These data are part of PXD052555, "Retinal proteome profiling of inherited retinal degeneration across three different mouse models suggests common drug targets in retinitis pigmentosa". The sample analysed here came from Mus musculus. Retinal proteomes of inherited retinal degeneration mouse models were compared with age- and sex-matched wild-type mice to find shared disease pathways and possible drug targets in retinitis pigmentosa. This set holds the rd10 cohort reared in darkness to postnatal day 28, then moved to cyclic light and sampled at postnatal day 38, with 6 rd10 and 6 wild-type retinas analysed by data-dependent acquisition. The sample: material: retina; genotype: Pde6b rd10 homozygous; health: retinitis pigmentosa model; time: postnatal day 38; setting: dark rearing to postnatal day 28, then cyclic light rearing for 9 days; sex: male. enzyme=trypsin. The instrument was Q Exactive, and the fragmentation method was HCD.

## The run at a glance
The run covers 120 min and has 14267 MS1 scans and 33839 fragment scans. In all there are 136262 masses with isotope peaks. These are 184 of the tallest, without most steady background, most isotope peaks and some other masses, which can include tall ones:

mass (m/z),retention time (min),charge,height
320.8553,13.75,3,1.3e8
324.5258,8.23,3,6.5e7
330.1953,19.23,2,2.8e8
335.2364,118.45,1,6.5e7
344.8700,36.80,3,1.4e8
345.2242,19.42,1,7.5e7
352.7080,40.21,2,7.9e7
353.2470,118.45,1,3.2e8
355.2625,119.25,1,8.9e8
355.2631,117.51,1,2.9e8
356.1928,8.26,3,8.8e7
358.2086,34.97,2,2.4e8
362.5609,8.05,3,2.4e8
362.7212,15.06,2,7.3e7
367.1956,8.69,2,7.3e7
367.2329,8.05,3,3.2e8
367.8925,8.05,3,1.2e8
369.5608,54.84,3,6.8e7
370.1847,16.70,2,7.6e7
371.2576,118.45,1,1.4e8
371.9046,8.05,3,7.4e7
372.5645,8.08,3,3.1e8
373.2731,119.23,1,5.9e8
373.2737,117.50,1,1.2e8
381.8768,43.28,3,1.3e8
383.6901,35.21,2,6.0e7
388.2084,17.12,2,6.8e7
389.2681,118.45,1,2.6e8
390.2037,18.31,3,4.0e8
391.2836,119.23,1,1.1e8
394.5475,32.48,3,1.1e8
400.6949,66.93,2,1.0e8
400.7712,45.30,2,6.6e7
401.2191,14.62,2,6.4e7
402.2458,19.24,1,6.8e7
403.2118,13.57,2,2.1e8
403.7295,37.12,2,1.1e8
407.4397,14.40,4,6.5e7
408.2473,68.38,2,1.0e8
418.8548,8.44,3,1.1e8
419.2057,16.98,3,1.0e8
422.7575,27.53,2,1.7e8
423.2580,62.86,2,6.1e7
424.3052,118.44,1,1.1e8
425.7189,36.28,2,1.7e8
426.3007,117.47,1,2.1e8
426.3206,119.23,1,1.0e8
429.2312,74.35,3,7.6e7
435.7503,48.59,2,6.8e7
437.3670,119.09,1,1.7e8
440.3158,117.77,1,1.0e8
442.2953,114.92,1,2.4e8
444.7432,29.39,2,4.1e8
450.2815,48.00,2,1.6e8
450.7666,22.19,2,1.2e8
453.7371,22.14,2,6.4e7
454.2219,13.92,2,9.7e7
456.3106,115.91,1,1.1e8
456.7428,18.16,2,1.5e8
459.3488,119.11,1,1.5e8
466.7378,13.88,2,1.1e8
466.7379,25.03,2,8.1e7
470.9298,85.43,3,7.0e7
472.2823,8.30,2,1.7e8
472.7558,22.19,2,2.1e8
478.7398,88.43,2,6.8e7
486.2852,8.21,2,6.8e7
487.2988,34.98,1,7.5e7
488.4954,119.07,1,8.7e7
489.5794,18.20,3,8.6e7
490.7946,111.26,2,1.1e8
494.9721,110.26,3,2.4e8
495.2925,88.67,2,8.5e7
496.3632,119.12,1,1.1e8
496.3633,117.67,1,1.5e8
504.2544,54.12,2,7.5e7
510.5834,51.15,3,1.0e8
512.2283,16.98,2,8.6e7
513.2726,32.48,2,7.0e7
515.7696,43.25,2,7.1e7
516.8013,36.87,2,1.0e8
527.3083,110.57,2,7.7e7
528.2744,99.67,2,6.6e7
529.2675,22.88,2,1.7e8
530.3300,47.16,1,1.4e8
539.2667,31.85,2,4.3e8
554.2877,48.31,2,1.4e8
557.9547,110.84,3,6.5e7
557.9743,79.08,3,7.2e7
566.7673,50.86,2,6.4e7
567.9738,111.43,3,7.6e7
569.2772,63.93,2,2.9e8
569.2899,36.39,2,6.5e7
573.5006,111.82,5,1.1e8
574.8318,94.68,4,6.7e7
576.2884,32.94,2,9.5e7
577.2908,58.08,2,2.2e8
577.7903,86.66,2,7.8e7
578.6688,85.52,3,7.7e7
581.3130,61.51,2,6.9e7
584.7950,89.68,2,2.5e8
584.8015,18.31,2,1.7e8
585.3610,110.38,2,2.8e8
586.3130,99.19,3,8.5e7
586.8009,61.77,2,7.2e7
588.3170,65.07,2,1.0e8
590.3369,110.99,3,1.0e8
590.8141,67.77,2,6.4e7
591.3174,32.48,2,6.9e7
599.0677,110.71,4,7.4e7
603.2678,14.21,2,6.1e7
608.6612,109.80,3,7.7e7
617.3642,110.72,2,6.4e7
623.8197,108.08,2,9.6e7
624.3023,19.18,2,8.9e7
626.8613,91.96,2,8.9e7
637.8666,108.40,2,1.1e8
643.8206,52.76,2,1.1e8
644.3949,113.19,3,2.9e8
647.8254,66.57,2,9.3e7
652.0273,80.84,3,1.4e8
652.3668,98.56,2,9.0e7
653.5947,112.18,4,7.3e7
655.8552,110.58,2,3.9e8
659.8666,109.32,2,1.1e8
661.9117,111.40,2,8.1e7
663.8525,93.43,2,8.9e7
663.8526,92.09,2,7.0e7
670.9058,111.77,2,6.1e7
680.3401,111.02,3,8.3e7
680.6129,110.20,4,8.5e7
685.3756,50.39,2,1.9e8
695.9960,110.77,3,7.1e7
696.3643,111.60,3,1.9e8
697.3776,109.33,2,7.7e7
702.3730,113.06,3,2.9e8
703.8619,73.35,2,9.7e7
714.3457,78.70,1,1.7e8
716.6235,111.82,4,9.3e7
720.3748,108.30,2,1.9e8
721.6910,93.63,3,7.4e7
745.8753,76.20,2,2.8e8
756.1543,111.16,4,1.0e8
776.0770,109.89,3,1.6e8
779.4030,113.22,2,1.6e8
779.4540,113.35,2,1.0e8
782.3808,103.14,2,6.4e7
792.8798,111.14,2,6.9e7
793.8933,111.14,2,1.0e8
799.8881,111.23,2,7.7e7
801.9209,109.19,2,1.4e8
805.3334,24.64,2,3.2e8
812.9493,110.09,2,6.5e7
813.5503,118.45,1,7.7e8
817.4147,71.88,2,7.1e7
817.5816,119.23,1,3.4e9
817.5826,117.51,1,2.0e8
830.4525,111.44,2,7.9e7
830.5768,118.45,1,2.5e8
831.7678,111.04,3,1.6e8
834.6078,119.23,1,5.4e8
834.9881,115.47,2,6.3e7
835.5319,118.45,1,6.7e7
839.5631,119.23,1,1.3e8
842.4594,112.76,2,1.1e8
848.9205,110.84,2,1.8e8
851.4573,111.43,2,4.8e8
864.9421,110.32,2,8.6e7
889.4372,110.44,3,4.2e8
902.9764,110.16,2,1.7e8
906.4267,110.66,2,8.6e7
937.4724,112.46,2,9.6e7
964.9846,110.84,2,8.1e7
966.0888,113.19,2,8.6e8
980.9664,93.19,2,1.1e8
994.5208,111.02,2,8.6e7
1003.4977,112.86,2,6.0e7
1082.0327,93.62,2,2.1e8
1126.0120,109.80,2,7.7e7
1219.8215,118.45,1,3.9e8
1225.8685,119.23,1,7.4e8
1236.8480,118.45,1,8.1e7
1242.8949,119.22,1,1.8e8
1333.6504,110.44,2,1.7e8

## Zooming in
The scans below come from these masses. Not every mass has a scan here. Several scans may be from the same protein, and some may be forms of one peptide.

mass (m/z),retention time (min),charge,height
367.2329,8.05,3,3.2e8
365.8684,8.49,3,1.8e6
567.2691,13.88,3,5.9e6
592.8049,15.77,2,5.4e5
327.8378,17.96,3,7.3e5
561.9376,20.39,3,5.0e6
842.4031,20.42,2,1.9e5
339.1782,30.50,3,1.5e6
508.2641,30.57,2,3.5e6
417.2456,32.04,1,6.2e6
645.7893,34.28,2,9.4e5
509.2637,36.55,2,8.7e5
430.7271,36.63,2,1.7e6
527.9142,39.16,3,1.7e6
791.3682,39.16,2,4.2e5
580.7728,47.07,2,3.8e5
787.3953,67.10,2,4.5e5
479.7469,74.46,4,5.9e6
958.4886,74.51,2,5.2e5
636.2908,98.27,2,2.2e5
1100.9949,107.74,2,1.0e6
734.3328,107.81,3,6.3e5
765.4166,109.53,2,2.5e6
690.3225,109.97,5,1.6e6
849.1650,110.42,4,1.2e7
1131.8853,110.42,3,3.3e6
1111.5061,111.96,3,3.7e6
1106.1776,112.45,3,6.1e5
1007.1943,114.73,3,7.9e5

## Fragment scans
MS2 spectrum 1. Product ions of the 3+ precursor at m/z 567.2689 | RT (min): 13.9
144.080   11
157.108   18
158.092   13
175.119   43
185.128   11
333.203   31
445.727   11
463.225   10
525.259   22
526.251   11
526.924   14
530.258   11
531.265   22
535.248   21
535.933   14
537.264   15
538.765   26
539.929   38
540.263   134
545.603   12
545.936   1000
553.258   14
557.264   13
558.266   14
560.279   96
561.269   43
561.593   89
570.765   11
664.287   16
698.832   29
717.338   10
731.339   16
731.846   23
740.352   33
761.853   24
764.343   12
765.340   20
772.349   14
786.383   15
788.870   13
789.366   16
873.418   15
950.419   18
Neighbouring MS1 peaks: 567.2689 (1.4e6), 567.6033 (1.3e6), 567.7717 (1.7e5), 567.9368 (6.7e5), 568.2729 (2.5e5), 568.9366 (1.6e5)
Peptide: RM[Oxidation]FGGSGTSSRPSSNR
Assignment confidence: 0.90
From: Vimentin (Vim, P20152)
Fragment ions:
157.108	y1-H2O
158.092	y1-NH3
175.119	y1
445.727	y8 2+
463.225	y4
545.936	precursor-CH4SO 3+
560.279	y5
561.269	precursor-H2O 3+
561.593	precursor-NH3 3+
570.765	b11 2+
698.832	y14 2+
740.352	y15-CH4SO 2+
772.349	y15 2+
786.383	y7-NH3
873.418	y8-NH3
Apparently also in the isolation window: IANATEGSSER, charge 2, m/z 567.77; its peaks: b2 185.128, y5 535.248, y6 664.287, y7 765.340, y9 950.419

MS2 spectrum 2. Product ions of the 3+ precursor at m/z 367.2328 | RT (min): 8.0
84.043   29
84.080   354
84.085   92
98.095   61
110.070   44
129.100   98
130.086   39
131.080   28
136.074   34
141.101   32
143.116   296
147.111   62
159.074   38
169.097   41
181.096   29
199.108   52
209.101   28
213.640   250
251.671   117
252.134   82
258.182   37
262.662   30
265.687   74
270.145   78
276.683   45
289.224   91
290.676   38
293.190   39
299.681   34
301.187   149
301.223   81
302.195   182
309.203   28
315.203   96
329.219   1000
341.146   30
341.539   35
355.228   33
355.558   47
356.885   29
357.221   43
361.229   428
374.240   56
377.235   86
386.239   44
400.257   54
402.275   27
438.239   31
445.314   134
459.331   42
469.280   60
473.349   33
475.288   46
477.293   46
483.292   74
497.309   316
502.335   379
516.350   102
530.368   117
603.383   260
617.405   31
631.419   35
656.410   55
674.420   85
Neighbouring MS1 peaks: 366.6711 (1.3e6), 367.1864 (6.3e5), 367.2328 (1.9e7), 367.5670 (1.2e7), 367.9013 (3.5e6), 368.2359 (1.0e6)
Peptide: AKPVTTNLKK
Assignment confidence: 0.85
Could also be: another sequence or form, probability 0.15
From: Ribosomal biogenesis factor (Rbis, Q0VG62)
Fragment ions:
84.080	immonium K-NH3
130.086	y1-NH3
147.111	y1
251.671	y4 2+
258.182	y2-NH3
290.676	b6-H2O 2+
293.190	y5-H2O 2+
299.681	b6 2+
302.195	y5 2+
361.229	precursor-H2O 3+
477.293	b9 2+
497.309	b5
502.335	y4
603.383	y5

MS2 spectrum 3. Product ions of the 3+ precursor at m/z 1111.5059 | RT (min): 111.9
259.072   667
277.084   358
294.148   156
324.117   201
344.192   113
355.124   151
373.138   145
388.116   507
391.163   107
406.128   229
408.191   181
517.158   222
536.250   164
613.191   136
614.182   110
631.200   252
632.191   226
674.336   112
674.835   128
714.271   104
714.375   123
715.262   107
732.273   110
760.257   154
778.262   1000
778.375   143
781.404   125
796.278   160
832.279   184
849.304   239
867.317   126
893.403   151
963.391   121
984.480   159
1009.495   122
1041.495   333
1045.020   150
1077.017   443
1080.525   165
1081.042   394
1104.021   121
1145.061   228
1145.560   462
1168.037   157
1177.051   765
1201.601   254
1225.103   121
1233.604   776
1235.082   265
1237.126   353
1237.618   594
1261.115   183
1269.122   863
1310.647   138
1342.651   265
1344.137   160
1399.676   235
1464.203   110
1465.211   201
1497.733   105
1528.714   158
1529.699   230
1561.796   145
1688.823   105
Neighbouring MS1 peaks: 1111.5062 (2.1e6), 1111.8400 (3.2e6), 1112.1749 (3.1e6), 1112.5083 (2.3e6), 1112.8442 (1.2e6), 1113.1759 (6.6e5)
Peptide: EM[Oxidation]EENFALEAANYQDTIGRLQDEIQNM[Oxidation]K
Assignment confidence: 0.99
From: Vimentin (Vim, P20152)
Fragment ions:
259.072	b2-H2O
277.084	b2
294.148	y2
344.192	y3-CH4SO
355.124	int EEN-H2O
373.138	int EEN
388.116	b3-H2O
391.163	y3-NH3
406.128	b3
408.191	y3
517.158	b4-H2O
536.250	y4
631.200	b5-H2O
632.191	b5-NH3
674.336	y11 2+
674.835	y11 2+ M+1
714.375	y6-CH4SO
778.262	b6-H2O
778.375	y6
781.404	y13 2+
796.278	b6
849.304	b7-H2O
867.317	b7
893.403	y7
984.480	y16 2+
1009.495	y17-CH4SO 2+
1041.495	y17 2+
1045.020	y18-CH4SO 2+
1077.017	y18 2+
1104.021	y19-NH3 2+
1145.061	y20-CH4SO 2+
1145.560	y20-CH4SO 2+ M+1
1177.051	y20 2+
1201.601	y21-CH4SO 2+
1233.604	y21 2+
1237.126	y22-CH4SO 2+
1237.618	y22-CH4SO 2+ M+1
1269.122	y22 2+
1310.647	y23-CH4SO 2+
1342.651	y23 2+
1399.676	y24 2+
1464.203	y25 2+
1528.714	y26 2+
1561.796	y13

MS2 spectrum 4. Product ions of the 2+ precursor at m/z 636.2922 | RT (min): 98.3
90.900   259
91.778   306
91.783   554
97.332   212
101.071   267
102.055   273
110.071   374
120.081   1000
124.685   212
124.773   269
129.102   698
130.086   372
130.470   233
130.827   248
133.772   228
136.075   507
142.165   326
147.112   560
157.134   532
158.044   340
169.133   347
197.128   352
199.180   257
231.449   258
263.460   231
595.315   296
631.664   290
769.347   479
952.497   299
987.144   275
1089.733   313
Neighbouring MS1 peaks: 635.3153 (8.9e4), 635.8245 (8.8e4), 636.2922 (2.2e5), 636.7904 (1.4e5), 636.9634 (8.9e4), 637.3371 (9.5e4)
Peptide: no reliable match

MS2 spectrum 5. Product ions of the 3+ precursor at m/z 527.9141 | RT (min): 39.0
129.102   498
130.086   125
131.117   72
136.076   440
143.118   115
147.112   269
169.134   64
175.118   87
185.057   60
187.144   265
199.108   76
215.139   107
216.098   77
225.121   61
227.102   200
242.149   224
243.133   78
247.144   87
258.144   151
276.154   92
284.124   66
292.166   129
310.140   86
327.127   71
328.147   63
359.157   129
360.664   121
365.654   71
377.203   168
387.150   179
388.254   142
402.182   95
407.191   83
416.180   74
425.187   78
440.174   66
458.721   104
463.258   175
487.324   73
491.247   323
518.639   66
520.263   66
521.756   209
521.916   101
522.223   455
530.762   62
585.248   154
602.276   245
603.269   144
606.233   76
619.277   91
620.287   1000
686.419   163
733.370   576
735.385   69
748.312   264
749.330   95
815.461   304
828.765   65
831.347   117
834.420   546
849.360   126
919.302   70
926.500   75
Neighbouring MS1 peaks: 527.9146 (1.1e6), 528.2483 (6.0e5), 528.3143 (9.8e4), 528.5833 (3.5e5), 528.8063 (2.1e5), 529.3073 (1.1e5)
Peptide: YKDDPETLENTEK
Assignment confidence: 0.99
From: ABPA2 (Scgb1b2, O35176)
Fragment ions:
129.102	y1-H2O
130.086	y1-NH3
136.076	immonium Y
147.112	y1
187.144	int TL-CO
199.108	int PE-CO
215.139	int TL
216.098	int NT
227.102	int PE
243.133	int LE
258.144	y2-H2O
276.154	y2
292.166	b2
310.140	b5 2+
359.157	int KDD
365.654	b6-H2O 2+
377.203	y3
407.191	b3
416.180	b7-H2O 2+
425.187	b7 2+
491.247	y4
521.756	y9-H2O 2+
521.916	precursor-H2O 3+
522.223	b4
530.762	y9 2+
602.276	y5-H2O
603.269	b10 2+
619.277	b5
620.287	y5
733.370	y6
748.312	b6
831.347	b7-H2O
834.420	y7
849.360	b7
Apparently also in the isolation window: IQEGAAVLQK, charge 2, m/z 528.81; its peaks: b2 242.149, y3 388.254, y4 487.324, y7 686.419, y8 815.461

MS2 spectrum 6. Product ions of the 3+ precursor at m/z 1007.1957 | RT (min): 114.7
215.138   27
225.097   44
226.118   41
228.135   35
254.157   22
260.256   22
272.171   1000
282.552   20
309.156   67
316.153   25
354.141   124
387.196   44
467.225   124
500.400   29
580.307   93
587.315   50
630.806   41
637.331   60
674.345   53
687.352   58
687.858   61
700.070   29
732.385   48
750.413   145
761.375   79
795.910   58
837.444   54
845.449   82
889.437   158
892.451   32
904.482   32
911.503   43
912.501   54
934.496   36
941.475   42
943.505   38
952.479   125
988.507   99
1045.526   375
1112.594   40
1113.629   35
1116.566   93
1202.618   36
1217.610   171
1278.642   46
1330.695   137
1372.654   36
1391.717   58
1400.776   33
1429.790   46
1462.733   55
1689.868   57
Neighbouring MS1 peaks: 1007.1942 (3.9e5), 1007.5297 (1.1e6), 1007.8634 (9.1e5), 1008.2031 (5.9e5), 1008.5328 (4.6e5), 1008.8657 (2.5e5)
Peptide: SHEILGISDPQTLAQVLTAGVQSSLSDPR
Assignment confidence: 0.99
From: Retinol-binding protein 3 (Rbp3, P49194)
Fragment ions:
215.138	int TL
225.097	b2
226.118	int PQ
228.135	int QV
272.171	y2
316.153	int ISD
354.141	b3
387.196	y3
467.225	b4
580.307	b5
587.315	y5
630.806	b12-H2O 2+
637.331	b6
674.345	y6
687.352	b13-H2O 2+
687.858	b13-H2O 2+ M+1
750.413	b7
761.375	y7
795.910	b15 2+
837.444	b8
845.449	b16 2+
889.437	y8
943.505	b18-H2O 2+
952.479	b9
988.507	y9
1045.526	y10
1116.566	y11
1217.610	y12
1278.642	b12
1330.695	y13
1391.717	b13
1689.868	b16

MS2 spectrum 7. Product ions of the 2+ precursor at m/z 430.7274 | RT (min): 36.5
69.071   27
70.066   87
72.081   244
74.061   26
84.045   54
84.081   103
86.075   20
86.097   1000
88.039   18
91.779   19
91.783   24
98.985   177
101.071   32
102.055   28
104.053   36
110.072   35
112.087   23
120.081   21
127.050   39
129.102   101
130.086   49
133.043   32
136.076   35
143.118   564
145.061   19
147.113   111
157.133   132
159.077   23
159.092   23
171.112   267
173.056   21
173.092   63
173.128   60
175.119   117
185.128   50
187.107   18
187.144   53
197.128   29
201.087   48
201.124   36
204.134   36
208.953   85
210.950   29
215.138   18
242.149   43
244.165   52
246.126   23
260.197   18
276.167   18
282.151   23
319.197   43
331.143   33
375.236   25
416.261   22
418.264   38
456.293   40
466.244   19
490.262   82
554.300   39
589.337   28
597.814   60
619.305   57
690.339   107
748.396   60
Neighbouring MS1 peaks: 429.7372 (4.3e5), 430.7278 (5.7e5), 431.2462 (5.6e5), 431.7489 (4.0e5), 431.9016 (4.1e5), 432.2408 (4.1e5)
Peptide: GLAEDVTR
Assignment confidence: 0.99
From: Paralemmin-1 (Palm, Q9Z0P4)
Fragment ions:
72.081	immonium V
74.061	immonium T
84.045	immonium E-H2O
86.097	immonium L/I
88.039	immonium D
102.055	immonium E
112.087	immonium R-NH3
143.118	a2
157.133	int LA-CO
171.112	b2
173.092	int AE-CO
173.128	int VT-CO
175.119	y1
185.128	int LA
201.087	int AE
201.124	int VT
242.149	b3
276.167	y2
375.236	y3
490.262	y4
619.305	y5
690.339	y6

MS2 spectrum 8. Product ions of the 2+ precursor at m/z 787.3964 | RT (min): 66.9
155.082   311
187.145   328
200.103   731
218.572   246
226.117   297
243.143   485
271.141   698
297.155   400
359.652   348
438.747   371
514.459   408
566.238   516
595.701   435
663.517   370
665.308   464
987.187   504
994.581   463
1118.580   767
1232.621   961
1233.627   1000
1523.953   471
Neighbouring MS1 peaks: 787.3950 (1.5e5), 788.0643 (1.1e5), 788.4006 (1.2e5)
Peptide: AGAAAGGPATLAVC[Carbamidomethyl]VC[Carbamidomethyl]K
Assignment confidence: 0.90
From: Insulin-like growth factor-binding protein 7 (Igfbp7, Q61581)
Fragment ions:
200.103	b3
226.117	int GPA
271.141	b4
566.238	y4
665.308	y5
1118.580	y10
1232.621	y12
1233.627	y12 M+1

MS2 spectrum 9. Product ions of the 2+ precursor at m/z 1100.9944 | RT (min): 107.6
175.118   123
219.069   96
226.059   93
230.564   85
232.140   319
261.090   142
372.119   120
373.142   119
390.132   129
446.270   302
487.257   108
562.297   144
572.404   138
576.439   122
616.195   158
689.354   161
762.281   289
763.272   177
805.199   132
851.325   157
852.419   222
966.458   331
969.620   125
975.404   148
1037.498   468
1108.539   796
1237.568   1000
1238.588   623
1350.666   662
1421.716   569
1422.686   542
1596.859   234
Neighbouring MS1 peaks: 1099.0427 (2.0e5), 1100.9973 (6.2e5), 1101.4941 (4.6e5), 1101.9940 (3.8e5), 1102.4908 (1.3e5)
Peptide: EMEENFALEAANYQDTIGR
Assignment confidence: 0.99
From: Vimentin (Vim, P20152)
Fragment ions:
175.118	y1
232.140	y2
261.090	b2
372.119	b3-H2O
390.132	b3
446.270	y4
616.195	b5-NH3
689.354	y6
762.281	b6-H2O
763.272	b6-NH3
851.325	b7
852.419	y7
966.458	y8
1037.498	y9
1108.539	y10
1237.568	y11
1350.666	y12
1421.716	y13

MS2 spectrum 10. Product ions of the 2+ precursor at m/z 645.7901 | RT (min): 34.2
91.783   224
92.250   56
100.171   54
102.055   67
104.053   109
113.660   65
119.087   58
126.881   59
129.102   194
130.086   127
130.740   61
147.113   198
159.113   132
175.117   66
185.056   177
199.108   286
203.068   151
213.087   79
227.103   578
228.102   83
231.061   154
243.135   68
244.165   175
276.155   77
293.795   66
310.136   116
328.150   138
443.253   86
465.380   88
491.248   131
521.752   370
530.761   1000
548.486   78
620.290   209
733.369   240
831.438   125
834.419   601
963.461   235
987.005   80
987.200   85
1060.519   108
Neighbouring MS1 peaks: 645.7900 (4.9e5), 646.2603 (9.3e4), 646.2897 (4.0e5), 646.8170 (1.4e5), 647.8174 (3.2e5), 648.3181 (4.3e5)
Against scan 5, the neutral mass is about 291.15 Da lighter. Shared peaks include that scan's y1, y2, y4, y5, y6, y7 and y9 2+.
Peptide: DDPETLENTEK
Assignment confidence: 0.99
From: ABPA2 (Scgb1b2, O35176)
Fragment ions:
102.055	immonium E
129.102	y1-H2O
130.086	y1-NH3
147.113	y1
199.108	int PE-CO
203.068	a2
213.087	int DP
227.103	int PE
231.061	b2
243.135	int LE
276.155	y2
328.150	int PET
491.248	y4
521.752	y9-H2O 2+
530.761	y9 2+
620.290	y5
733.369	y6
834.419	y7
963.461	y8
1060.519	y9

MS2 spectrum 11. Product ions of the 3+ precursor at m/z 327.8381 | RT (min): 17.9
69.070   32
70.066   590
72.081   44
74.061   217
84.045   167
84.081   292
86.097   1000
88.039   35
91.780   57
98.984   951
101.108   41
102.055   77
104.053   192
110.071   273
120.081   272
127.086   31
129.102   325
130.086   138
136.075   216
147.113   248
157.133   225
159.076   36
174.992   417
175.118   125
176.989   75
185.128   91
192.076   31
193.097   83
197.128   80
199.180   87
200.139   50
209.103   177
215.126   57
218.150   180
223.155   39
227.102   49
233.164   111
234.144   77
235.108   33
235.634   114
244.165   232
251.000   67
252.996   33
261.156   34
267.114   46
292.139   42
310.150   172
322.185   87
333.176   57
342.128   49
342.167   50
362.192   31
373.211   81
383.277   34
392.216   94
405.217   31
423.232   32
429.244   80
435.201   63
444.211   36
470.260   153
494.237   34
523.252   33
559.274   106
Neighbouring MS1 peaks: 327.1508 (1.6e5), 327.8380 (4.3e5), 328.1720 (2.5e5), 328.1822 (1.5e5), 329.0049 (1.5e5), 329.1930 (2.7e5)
Peptide: TAHIPEDAK
Assignment confidence: 0.99
From: Retinol-binding protein 3 (Rbp3, P49194)
Fragment ions:
70.066	immonium P
74.061	y1 2+
84.045	immonium E-H2O
84.081	immonium K-NH3
86.097	immonium L/I
88.039	immonium D
101.108	immonium K
102.055	immonium E
110.071	immonium H
129.102	y1-H2O
130.086	y1-NH3
147.113	y1
200.139	y2-H2O
218.150	y2
292.139	b3-H2O
310.150	b3
322.185	int AHI
333.176	y3
342.128	int PED
405.217	y7 2+
423.232	b4
444.211	y4-H2O
559.274	y5

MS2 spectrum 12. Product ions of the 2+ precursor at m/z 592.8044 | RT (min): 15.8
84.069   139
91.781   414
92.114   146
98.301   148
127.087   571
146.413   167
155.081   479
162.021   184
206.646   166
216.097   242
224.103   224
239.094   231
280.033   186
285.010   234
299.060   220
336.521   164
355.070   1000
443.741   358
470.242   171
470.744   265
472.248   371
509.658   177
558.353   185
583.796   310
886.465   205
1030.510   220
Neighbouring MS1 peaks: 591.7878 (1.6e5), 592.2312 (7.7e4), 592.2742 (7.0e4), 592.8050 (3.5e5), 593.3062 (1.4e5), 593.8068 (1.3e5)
Peptide: GPGLGNREAEGK
Assignment confidence: 0.60
Could also be: another sequence or form, probability 0.40
From: FERM and PDZ domain-containing protein 4 (Frmpd4, A0A571BG68), if the peptide is right
Fragment ions:
127.087	a2
155.081	b2
583.796	precursor-H2O 2+
1030.510	y10

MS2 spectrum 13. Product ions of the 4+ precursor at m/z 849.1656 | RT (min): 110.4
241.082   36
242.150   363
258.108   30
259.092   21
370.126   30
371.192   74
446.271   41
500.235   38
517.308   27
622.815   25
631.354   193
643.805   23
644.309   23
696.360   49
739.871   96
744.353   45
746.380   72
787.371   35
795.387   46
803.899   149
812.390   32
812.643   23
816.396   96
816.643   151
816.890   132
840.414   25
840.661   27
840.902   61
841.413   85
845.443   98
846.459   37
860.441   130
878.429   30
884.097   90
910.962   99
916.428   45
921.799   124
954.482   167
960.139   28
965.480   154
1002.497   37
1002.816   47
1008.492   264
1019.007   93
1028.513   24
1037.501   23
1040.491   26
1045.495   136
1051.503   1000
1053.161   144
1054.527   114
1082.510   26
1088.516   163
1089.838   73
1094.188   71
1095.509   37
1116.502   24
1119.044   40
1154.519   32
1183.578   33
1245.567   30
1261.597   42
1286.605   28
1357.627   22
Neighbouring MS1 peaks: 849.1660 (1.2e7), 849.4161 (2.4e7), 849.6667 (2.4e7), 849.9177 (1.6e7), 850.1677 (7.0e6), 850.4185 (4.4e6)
Peptide: LQEEMLQREEAESTLQSFRQDVDNASLAR
Assignment confidence: 0.99
From: Vimentin (Vim, P20152)
Fragment ions:
241.082	int EE-H2O
242.150	b2
258.108	int QE
259.092	int EE
371.192	b3
446.271	y4
500.235	b4
517.308	y5
622.815	y11 2+
631.354	y6
643.805	b10 2+
644.309	b10 2+ M+1
696.360	y12 2+
739.871	y13 2+
744.353	b6
746.380	y7
787.371	b13 2+
795.387	y14-NH3 2+
803.899	y14 2+
841.413	y22 3+
845.443	y8
860.441	y15 2+
884.097	y23 3+
910.962	y16 2+
921.799	y24 3+
954.482	y17 2+
965.480	y25 3+
1008.492	y26 3+
1019.007	y18 2+
1028.513	b8
1051.503	y27 3+
1054.527	y19 2+
1088.516	y10
1094.188	y28 3+
1119.044	y20 2+
1183.578	y21 2+
1261.597	y22 2+
1286.605	b10
1357.627	b11

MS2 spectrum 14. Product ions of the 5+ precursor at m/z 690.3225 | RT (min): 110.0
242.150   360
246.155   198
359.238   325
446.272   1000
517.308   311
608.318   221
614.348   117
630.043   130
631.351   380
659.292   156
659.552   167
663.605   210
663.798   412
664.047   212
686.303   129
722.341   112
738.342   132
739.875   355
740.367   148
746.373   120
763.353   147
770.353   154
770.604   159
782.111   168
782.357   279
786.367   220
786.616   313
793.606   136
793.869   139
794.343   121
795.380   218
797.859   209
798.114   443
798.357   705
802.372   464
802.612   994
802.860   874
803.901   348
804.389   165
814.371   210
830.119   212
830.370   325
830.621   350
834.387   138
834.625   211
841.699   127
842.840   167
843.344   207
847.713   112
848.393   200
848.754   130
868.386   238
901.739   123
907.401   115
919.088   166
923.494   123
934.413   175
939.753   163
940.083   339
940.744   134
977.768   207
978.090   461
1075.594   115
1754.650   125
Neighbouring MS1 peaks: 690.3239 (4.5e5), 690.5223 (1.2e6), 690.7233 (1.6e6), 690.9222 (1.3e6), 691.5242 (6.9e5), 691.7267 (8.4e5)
Peptide: LQEEM[Oxidation]LQREEAESTLQSFRQDVDNASLAR with a potassium ion in place of a proton (+37.956 Da); the site is not settled
Assignment confidence: 0.40
Could also be: another sequence or form, probability 0.60
From: Vimentin (Vim, P20152), if the peptide is right
Fragment ions:
242.150	b2
246.155	y2
359.238	y3
446.272	y4
517.308	y5
631.351	y6
739.875	y13 2+
746.373	y7
795.380	y14-NH3 2+
803.901	y14 2+
868.386	b21 3+
939.753	b23 3+
940.083	b23 3+ M+1
977.768	b24 3+

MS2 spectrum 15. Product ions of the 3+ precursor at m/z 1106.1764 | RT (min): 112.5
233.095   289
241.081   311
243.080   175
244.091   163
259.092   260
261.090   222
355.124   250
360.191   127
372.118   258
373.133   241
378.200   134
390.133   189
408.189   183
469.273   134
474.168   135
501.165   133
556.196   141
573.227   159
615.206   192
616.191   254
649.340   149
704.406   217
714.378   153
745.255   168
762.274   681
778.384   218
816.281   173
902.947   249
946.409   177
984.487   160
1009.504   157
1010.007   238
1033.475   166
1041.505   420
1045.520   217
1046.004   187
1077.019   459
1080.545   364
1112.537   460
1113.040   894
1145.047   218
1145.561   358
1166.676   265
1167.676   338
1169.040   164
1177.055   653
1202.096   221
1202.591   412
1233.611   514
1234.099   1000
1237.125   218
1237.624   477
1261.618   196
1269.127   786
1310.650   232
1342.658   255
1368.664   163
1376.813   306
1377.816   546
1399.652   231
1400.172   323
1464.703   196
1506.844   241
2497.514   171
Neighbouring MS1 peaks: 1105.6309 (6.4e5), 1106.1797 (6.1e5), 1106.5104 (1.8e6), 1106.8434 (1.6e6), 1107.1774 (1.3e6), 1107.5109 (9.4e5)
Relative to scan 3, the neutral mass is about 15.99 Da lighter. Recurring here: scan 3's y16 2+, y17 2+, y18 2+, y20 2+, y21 2+, y22 2+, y23 2+ and y24 2+. Moved by the same mass: scan 3's b2 to 261.090, b3 to 390.133.
Peptide: EMEENFALEAANYQDTIGRLQDEIQNM[Oxidation]K
Assignment confidence: 0.99
From: Vimentin (Vim, P20152)
Fragment ions:
233.095	a2
243.080	b2-H2O
261.090	b2
355.124	int EEN-H2O
372.118	b3-H2O
373.133	int EEN
390.133	b3
408.189	y3
501.165	b4-H2O
615.206	b5-H2O
616.191	b5-NH3
649.340	y5
714.378	y6-CH4SO
762.274	b6-H2O
778.384	y6
902.947	y15 2+
946.409	b8-H2O
984.487	y16 2+
1009.504	y17-CH4SO 2+
1010.007	y17-CH4SO 2+ M+1
1041.505	y17 2+
1077.019	y18 2+
1080.545	y19-CH4SO 2+
1112.537	y19 2+
1113.040	y19 2+ M+1
1177.055	y20 2+
1233.611	y21 2+
1237.125	y22-CH4SO 2+
1237.624	y22-CH4SO 2+ M+1
1269.127	y22 2+
1310.650	y23-CH4SO 2+
1342.658	y23 2+
1399.652	y24 2+

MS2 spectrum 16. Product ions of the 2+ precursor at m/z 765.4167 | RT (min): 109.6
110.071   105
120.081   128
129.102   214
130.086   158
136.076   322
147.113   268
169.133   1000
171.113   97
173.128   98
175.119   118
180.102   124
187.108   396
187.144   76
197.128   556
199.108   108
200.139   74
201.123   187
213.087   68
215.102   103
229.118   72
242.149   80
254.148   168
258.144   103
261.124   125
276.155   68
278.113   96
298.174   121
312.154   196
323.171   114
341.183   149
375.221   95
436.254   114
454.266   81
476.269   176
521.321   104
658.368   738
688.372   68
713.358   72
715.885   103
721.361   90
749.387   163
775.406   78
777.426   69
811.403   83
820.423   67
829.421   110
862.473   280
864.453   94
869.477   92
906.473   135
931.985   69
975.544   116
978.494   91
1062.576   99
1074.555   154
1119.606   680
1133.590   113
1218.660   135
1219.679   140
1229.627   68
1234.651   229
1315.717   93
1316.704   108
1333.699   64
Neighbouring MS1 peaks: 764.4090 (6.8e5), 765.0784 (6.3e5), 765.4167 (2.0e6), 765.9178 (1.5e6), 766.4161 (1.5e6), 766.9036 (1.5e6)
Peptide: DVPVGSIIC[Carbamidomethyl]ITVEK
Assignment confidence: 0.99
From: Dihydrolipoyllysine-residue acetyltransferase component of pyruvate dehydrogenase complex, mitochondrial (Dlat, Q8BMF4)
Fragment ions:
129.102	y1-H2O
130.086	y1-NH3
147.113	y1
187.108	a2
215.102	b2
254.148	int PVG
258.144	y2-H2O
276.155	y2
312.154	b3
341.183	int PVGS
375.221	y3
454.266	int PVGSI
476.269	y4
658.368	y12 2+
749.387	y6
862.473	y7
975.544	y8
1062.576	y9
1119.606	y10
1218.660	y11
1315.717	y12

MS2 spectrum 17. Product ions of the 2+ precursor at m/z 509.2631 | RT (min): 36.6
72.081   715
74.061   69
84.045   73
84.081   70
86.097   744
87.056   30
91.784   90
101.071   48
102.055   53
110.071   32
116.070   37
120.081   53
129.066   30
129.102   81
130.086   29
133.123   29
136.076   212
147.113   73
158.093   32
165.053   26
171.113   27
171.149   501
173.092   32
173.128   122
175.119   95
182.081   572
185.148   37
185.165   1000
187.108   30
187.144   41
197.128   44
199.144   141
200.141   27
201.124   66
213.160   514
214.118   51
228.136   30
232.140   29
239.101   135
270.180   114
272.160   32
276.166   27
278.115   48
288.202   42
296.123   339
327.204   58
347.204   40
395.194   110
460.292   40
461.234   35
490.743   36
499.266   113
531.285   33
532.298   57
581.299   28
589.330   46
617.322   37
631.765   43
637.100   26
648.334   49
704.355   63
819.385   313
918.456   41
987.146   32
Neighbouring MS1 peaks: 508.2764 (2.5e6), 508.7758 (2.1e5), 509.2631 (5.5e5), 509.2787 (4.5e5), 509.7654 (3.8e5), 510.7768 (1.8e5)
Peptide: VVDDELATR
Assignment confidence: 0.99
From: Pyruvate dehydrogenase protein X component, mitochondrial (Pdhx, Q8BKZ9)
Fragment ions:
72.081	immonium V
74.061	immonium T
84.045	immonium E-H2O
86.097	immonium L/I
102.055	immonium E
158.093	y1-NH3
171.149	a2
175.119	y1
199.144	b2
276.166	y2
347.204	y3
460.292	y4
589.330	y5
704.355	y6
819.385	y7
918.456	y8

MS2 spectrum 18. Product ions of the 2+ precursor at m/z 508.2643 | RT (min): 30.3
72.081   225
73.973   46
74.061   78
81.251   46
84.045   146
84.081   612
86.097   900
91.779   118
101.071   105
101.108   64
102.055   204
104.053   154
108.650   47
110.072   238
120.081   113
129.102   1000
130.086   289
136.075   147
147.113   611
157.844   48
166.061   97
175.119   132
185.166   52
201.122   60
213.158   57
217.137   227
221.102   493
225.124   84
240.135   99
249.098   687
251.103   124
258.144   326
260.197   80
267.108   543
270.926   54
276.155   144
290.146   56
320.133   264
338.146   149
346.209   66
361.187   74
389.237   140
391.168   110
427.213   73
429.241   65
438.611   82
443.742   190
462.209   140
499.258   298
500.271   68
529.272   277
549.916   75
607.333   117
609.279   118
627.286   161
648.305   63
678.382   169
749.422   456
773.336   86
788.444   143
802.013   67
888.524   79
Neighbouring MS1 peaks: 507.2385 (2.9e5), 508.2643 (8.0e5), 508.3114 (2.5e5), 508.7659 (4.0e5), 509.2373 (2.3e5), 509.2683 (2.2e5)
Peptide: EHAAAFIEK
Assignment confidence: 0.99
From: ABPA2 (Scgb1b2, O35176)
Fragment ions:
84.045	immonium E-H2O
84.081	immonium K-NH3
86.097	immonium L/I
101.108	immonium K
102.055	a1
110.072	immonium H
120.081	immonium F
129.102	y1-H2O
130.086	y1-NH3
147.113	y1
249.098	b2-H2O
258.144	y2-H2O
267.108	b2
276.155	y2
320.133	b3-H2O
338.146	b3
361.187	int AAAF
389.237	y3
391.168	b4-H2O
443.742	y8 2+
462.209	b5-H2O
499.258	precursor-H2O 2+
609.279	b6-H2O
627.286	b6
678.382	y6
749.422	y7

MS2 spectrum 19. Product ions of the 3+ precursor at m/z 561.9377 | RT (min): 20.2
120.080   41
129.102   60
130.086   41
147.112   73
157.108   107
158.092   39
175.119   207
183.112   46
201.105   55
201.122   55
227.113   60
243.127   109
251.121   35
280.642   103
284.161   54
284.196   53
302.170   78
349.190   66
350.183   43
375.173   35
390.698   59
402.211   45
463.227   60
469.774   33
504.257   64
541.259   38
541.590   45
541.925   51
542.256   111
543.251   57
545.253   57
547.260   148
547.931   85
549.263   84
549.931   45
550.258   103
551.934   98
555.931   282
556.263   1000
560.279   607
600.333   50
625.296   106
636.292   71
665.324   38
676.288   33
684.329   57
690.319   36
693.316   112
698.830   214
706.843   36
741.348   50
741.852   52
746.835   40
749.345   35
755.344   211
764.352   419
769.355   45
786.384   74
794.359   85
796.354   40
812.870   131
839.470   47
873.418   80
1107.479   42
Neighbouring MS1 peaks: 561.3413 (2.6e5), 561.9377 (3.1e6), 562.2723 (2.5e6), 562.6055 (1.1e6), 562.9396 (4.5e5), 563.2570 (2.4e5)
Compared with scan 1, this peptide measures about 15.99 Da lighter. Shared peaks include that scan's y1, y4, y5 and y14 2+. Shifted by that mass, divided by the ion's charge: scan 1's y15 2+ to 764.352.
Peptide: RMFGGSGTSSRPSSNR
Assignment confidence: 0.99
From: Vimentin (Vim, P20152)
Fragment ions:
120.080	immonium F
157.108	y1-H2O
158.092	y1-NH3
175.119	y1
280.642	y5 2+
350.183	y6-NH3 2+
402.211	y7 2+
463.227	y4
543.251	y5-NH3
549.263	b5
555.931	precursor-H2O 3+
556.263	precursor-NH3 3+
560.279	y5
625.296	y13 2+
636.292	b6
676.288	b7-NH3
690.319	y14-NH3 2+
693.316	b7
698.830	y14 2+
746.835	b15-NH3 2+
755.344	b15 2+
764.352	y15 2+
786.384	y7-NH3
794.359	b8
873.418	y8-NH3

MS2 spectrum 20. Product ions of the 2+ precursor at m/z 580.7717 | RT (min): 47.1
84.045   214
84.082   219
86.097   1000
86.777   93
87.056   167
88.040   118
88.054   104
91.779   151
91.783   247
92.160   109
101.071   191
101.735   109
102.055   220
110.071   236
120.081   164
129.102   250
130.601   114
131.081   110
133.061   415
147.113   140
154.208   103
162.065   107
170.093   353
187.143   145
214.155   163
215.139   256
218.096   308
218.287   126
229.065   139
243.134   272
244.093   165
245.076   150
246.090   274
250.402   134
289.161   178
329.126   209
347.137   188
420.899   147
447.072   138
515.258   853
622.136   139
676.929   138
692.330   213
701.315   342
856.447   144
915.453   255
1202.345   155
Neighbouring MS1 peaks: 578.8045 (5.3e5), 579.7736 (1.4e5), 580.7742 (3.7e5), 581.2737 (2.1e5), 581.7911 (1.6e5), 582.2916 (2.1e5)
Peptide: NMTLADPENR
Assignment confidence: 0.99
From: Beta-1-syntrophin (Sntb1, Q99L88)
Fragment ions:
84.045	immonium E-H2O
86.097	immonium L/I
87.056	a1
88.040	immonium D
102.055	immonium E
218.096	a2
229.065	b2-NH3
246.090	b2
289.161	y2
329.126	b3-H2O
347.137	b3
515.258	y4
701.315	y6
915.453	y8

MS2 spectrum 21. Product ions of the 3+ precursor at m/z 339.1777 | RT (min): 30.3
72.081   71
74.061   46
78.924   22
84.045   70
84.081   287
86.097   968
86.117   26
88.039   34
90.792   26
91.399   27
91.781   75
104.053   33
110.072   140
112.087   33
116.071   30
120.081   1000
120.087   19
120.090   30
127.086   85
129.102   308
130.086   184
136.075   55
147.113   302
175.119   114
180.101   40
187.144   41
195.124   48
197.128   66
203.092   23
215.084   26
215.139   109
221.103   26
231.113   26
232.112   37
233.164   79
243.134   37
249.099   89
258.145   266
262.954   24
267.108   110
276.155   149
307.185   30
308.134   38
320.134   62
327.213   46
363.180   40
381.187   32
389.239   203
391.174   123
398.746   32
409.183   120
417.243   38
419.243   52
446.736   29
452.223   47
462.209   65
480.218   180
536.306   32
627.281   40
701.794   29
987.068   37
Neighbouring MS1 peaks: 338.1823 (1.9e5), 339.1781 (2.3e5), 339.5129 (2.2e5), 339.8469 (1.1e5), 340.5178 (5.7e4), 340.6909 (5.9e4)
The same neutral mass as scan 18, in a different charge state and at about the same time. Recurring here: scan 18's b2, y1, y2 and y3.
Peptide: EHAAAFIEK
Assignment confidence: 0.99
From: ABPA2 (Scgb1b2, O35176)
Fragment ions:
74.061	y1 2+
84.045	immonium E-H2O
84.081	immonium K-NH3
86.097	immonium L/I
110.072	immonium H
120.081	immonium F
129.102	y1-H2O
130.086	y1-NH3
147.113	y1
195.124	y3 2+
215.139	int IE-CO
243.134	int IE
249.099	b2-H2O
258.145	y2-H2O
267.108	b2
276.155	y2
320.134	b3-H2O
381.187	a4
389.239	y3
391.174	b4-H2O
409.183	b4
452.223	a5
462.209	b5-H2O
480.218	b5
536.306	y4

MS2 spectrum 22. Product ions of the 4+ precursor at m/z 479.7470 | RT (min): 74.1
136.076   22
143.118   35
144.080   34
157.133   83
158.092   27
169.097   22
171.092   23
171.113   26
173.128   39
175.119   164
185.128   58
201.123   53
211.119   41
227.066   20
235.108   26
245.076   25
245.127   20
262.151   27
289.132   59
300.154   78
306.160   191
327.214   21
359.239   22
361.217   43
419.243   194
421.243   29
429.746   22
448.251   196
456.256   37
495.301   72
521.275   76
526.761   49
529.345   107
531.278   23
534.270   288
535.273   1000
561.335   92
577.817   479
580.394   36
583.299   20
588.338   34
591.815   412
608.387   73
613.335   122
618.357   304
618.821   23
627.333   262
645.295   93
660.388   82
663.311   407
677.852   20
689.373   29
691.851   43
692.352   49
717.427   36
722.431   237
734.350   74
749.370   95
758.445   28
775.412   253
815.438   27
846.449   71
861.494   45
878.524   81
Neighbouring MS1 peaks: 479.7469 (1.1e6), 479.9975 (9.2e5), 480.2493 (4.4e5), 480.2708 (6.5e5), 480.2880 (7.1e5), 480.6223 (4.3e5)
Peptide: ARVEVERDNLAEDIMR
Assignment confidence: 0.99
From: Vimentin (Vim, P20152)
Fragment ions:
157.133	int LA-CO
158.092	y1-NH3
175.119	y1
185.128	int LA
211.119	b2-NH3
227.066	int ED-H2O
245.076	int ED
289.132	y2-NH3
306.160	y2
327.214	b3
419.243	y3
456.256	b4
526.761	b9-NH3 2+
534.270	y4
535.273	b9 2+
583.299	b10-NH3 2+
591.815	b10 2+
618.821	b11-NH3 2+
627.333	b11 2+
663.311	y5
691.851	b12 2+
692.352	b12 2+ M+1
734.350	y6
749.370	b13 2+

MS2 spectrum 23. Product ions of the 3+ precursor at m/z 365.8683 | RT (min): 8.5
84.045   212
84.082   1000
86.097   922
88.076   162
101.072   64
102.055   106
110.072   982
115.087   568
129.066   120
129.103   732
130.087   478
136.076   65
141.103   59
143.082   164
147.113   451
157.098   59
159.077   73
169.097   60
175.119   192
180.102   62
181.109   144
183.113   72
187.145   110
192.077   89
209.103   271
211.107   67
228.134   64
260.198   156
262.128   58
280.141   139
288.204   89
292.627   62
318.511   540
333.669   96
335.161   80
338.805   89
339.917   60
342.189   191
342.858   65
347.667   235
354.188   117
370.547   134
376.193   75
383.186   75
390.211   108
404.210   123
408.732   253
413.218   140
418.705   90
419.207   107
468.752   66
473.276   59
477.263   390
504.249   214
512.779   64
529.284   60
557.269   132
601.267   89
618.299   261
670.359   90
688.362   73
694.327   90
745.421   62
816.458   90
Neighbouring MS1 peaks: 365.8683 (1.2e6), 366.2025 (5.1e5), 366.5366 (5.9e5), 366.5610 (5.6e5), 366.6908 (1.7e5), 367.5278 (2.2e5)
Peptide: AAHAAREELK
Assignment confidence: 0.99
From: Lamin-B2 (Lmnb2, P21619)
Fragment ions:
84.045	immonium E-H2O
84.082	immonium K-NH3
86.097	immonium L/I
102.055	immonium E
110.072	immonium H
115.087	a2
129.103	y1-H2O
130.087	y1-NH3
143.082	b2
147.113	y1
181.109	int AH-CO
209.103	int AH
260.198	y2
262.128	b3-H2O
280.141	b3
318.511	y8 3+
342.189	y9 3+
354.188	b7 2+
404.210	b5-H2O
408.732	y7 2+
418.705	b8 2+
468.752	y8-NH3 2+
477.263	y8 2+
512.779	y9 2+
745.421	y6
816.458	y7

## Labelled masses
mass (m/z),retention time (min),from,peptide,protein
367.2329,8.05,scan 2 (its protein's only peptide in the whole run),AKPVTTNLKK,Rbis (rests on one peptide)
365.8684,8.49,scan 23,AAHAAREELK,Lmnb2
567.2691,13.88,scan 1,RM[Oxidation]FGGSGTSSRPSSNR,Vim
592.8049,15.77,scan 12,GPGLGNREAEGK (uncertain),"Frmpd4, if the peptide is right"
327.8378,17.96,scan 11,TAHIPEDAK,Rbp3
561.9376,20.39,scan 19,RMFGGSGTSSRPSSNR,Vim
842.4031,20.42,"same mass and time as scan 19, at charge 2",RMFGGSGTSSRPSSNR,Vim
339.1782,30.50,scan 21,EHAAAFIEK,Scgb1b2
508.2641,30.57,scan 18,EHAAAFIEK,Scgb1b2
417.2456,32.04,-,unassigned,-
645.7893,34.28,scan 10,DDPETLENTEK,Scgb1b2
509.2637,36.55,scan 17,VVDDELATR,Pdhx
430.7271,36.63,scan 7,GLAEDVTR,Palm
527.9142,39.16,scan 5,YKDDPETLENTEK,Scgb1b2
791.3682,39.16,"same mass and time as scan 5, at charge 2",YKDDPETLENTEK,Scgb1b2
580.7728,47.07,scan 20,NMTLADPENR,Sntb1
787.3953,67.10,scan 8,AGAAAGGPATLAVC[Carbamidomethyl]VC[Carbamidomethyl]K,Igfbp7
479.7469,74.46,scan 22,ARVEVERDNLAEDIMR,Vim
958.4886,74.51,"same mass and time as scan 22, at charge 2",ARVEVERDNLAEDIMR,Vim
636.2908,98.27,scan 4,unassigned,-
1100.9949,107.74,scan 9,EMEENFALEAANYQDTIGR,Vim
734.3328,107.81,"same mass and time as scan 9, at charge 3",EMEENFALEAANYQDTIGR,Vim
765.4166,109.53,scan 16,DVPVGSIIC[Carbamidomethyl]ITVEK,Dlat
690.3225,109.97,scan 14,LQEEM[Oxidation]LQREEAESTLQSFRQDVDNASLAR with a potassium ion in place of a proton (+37.956 Da) (unlocalised) (only a guess),"Vim, if the peptide is right"
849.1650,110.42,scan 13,LQEEMLQREEAESTLQSFRQDVDNASLAR,Vim
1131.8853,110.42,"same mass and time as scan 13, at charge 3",LQEEMLQREEAESTLQSFRQDVDNASLAR,Vim
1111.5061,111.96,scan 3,EM[Oxidation]EENFALEAANYQDTIGRLQDEIQNM[Oxidation]K,Vim
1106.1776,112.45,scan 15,EMEENFALEAANYQDTIGRLQDEIQNM[Oxidation]K,Vim
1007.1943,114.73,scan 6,SHEILGISDPQTLAQVLTAGVQSSLSDPR,Rbp3

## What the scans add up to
- Scans 1, 3, 9, 13, 15, 19 and 22: 5 peptides of Vimentin (Vim, P20152). These scans cover residues 13-28, 169-184, 189-217 and 346-373 of its 466 residues. Scan 14 may belong here too.
- Scans 5, 10, 18 and 21: 3 peptides of ABPA2 (Scgb1b2, O35176). These scans cover residues 51-63 and 78-86 of its 93 residues.
- Scans 6 and 11: 2 peptides of Retinol-binding protein 3 (Rbp3, P49194). These scans cover residues 58-86 and 998-1006 of its 1234 residues.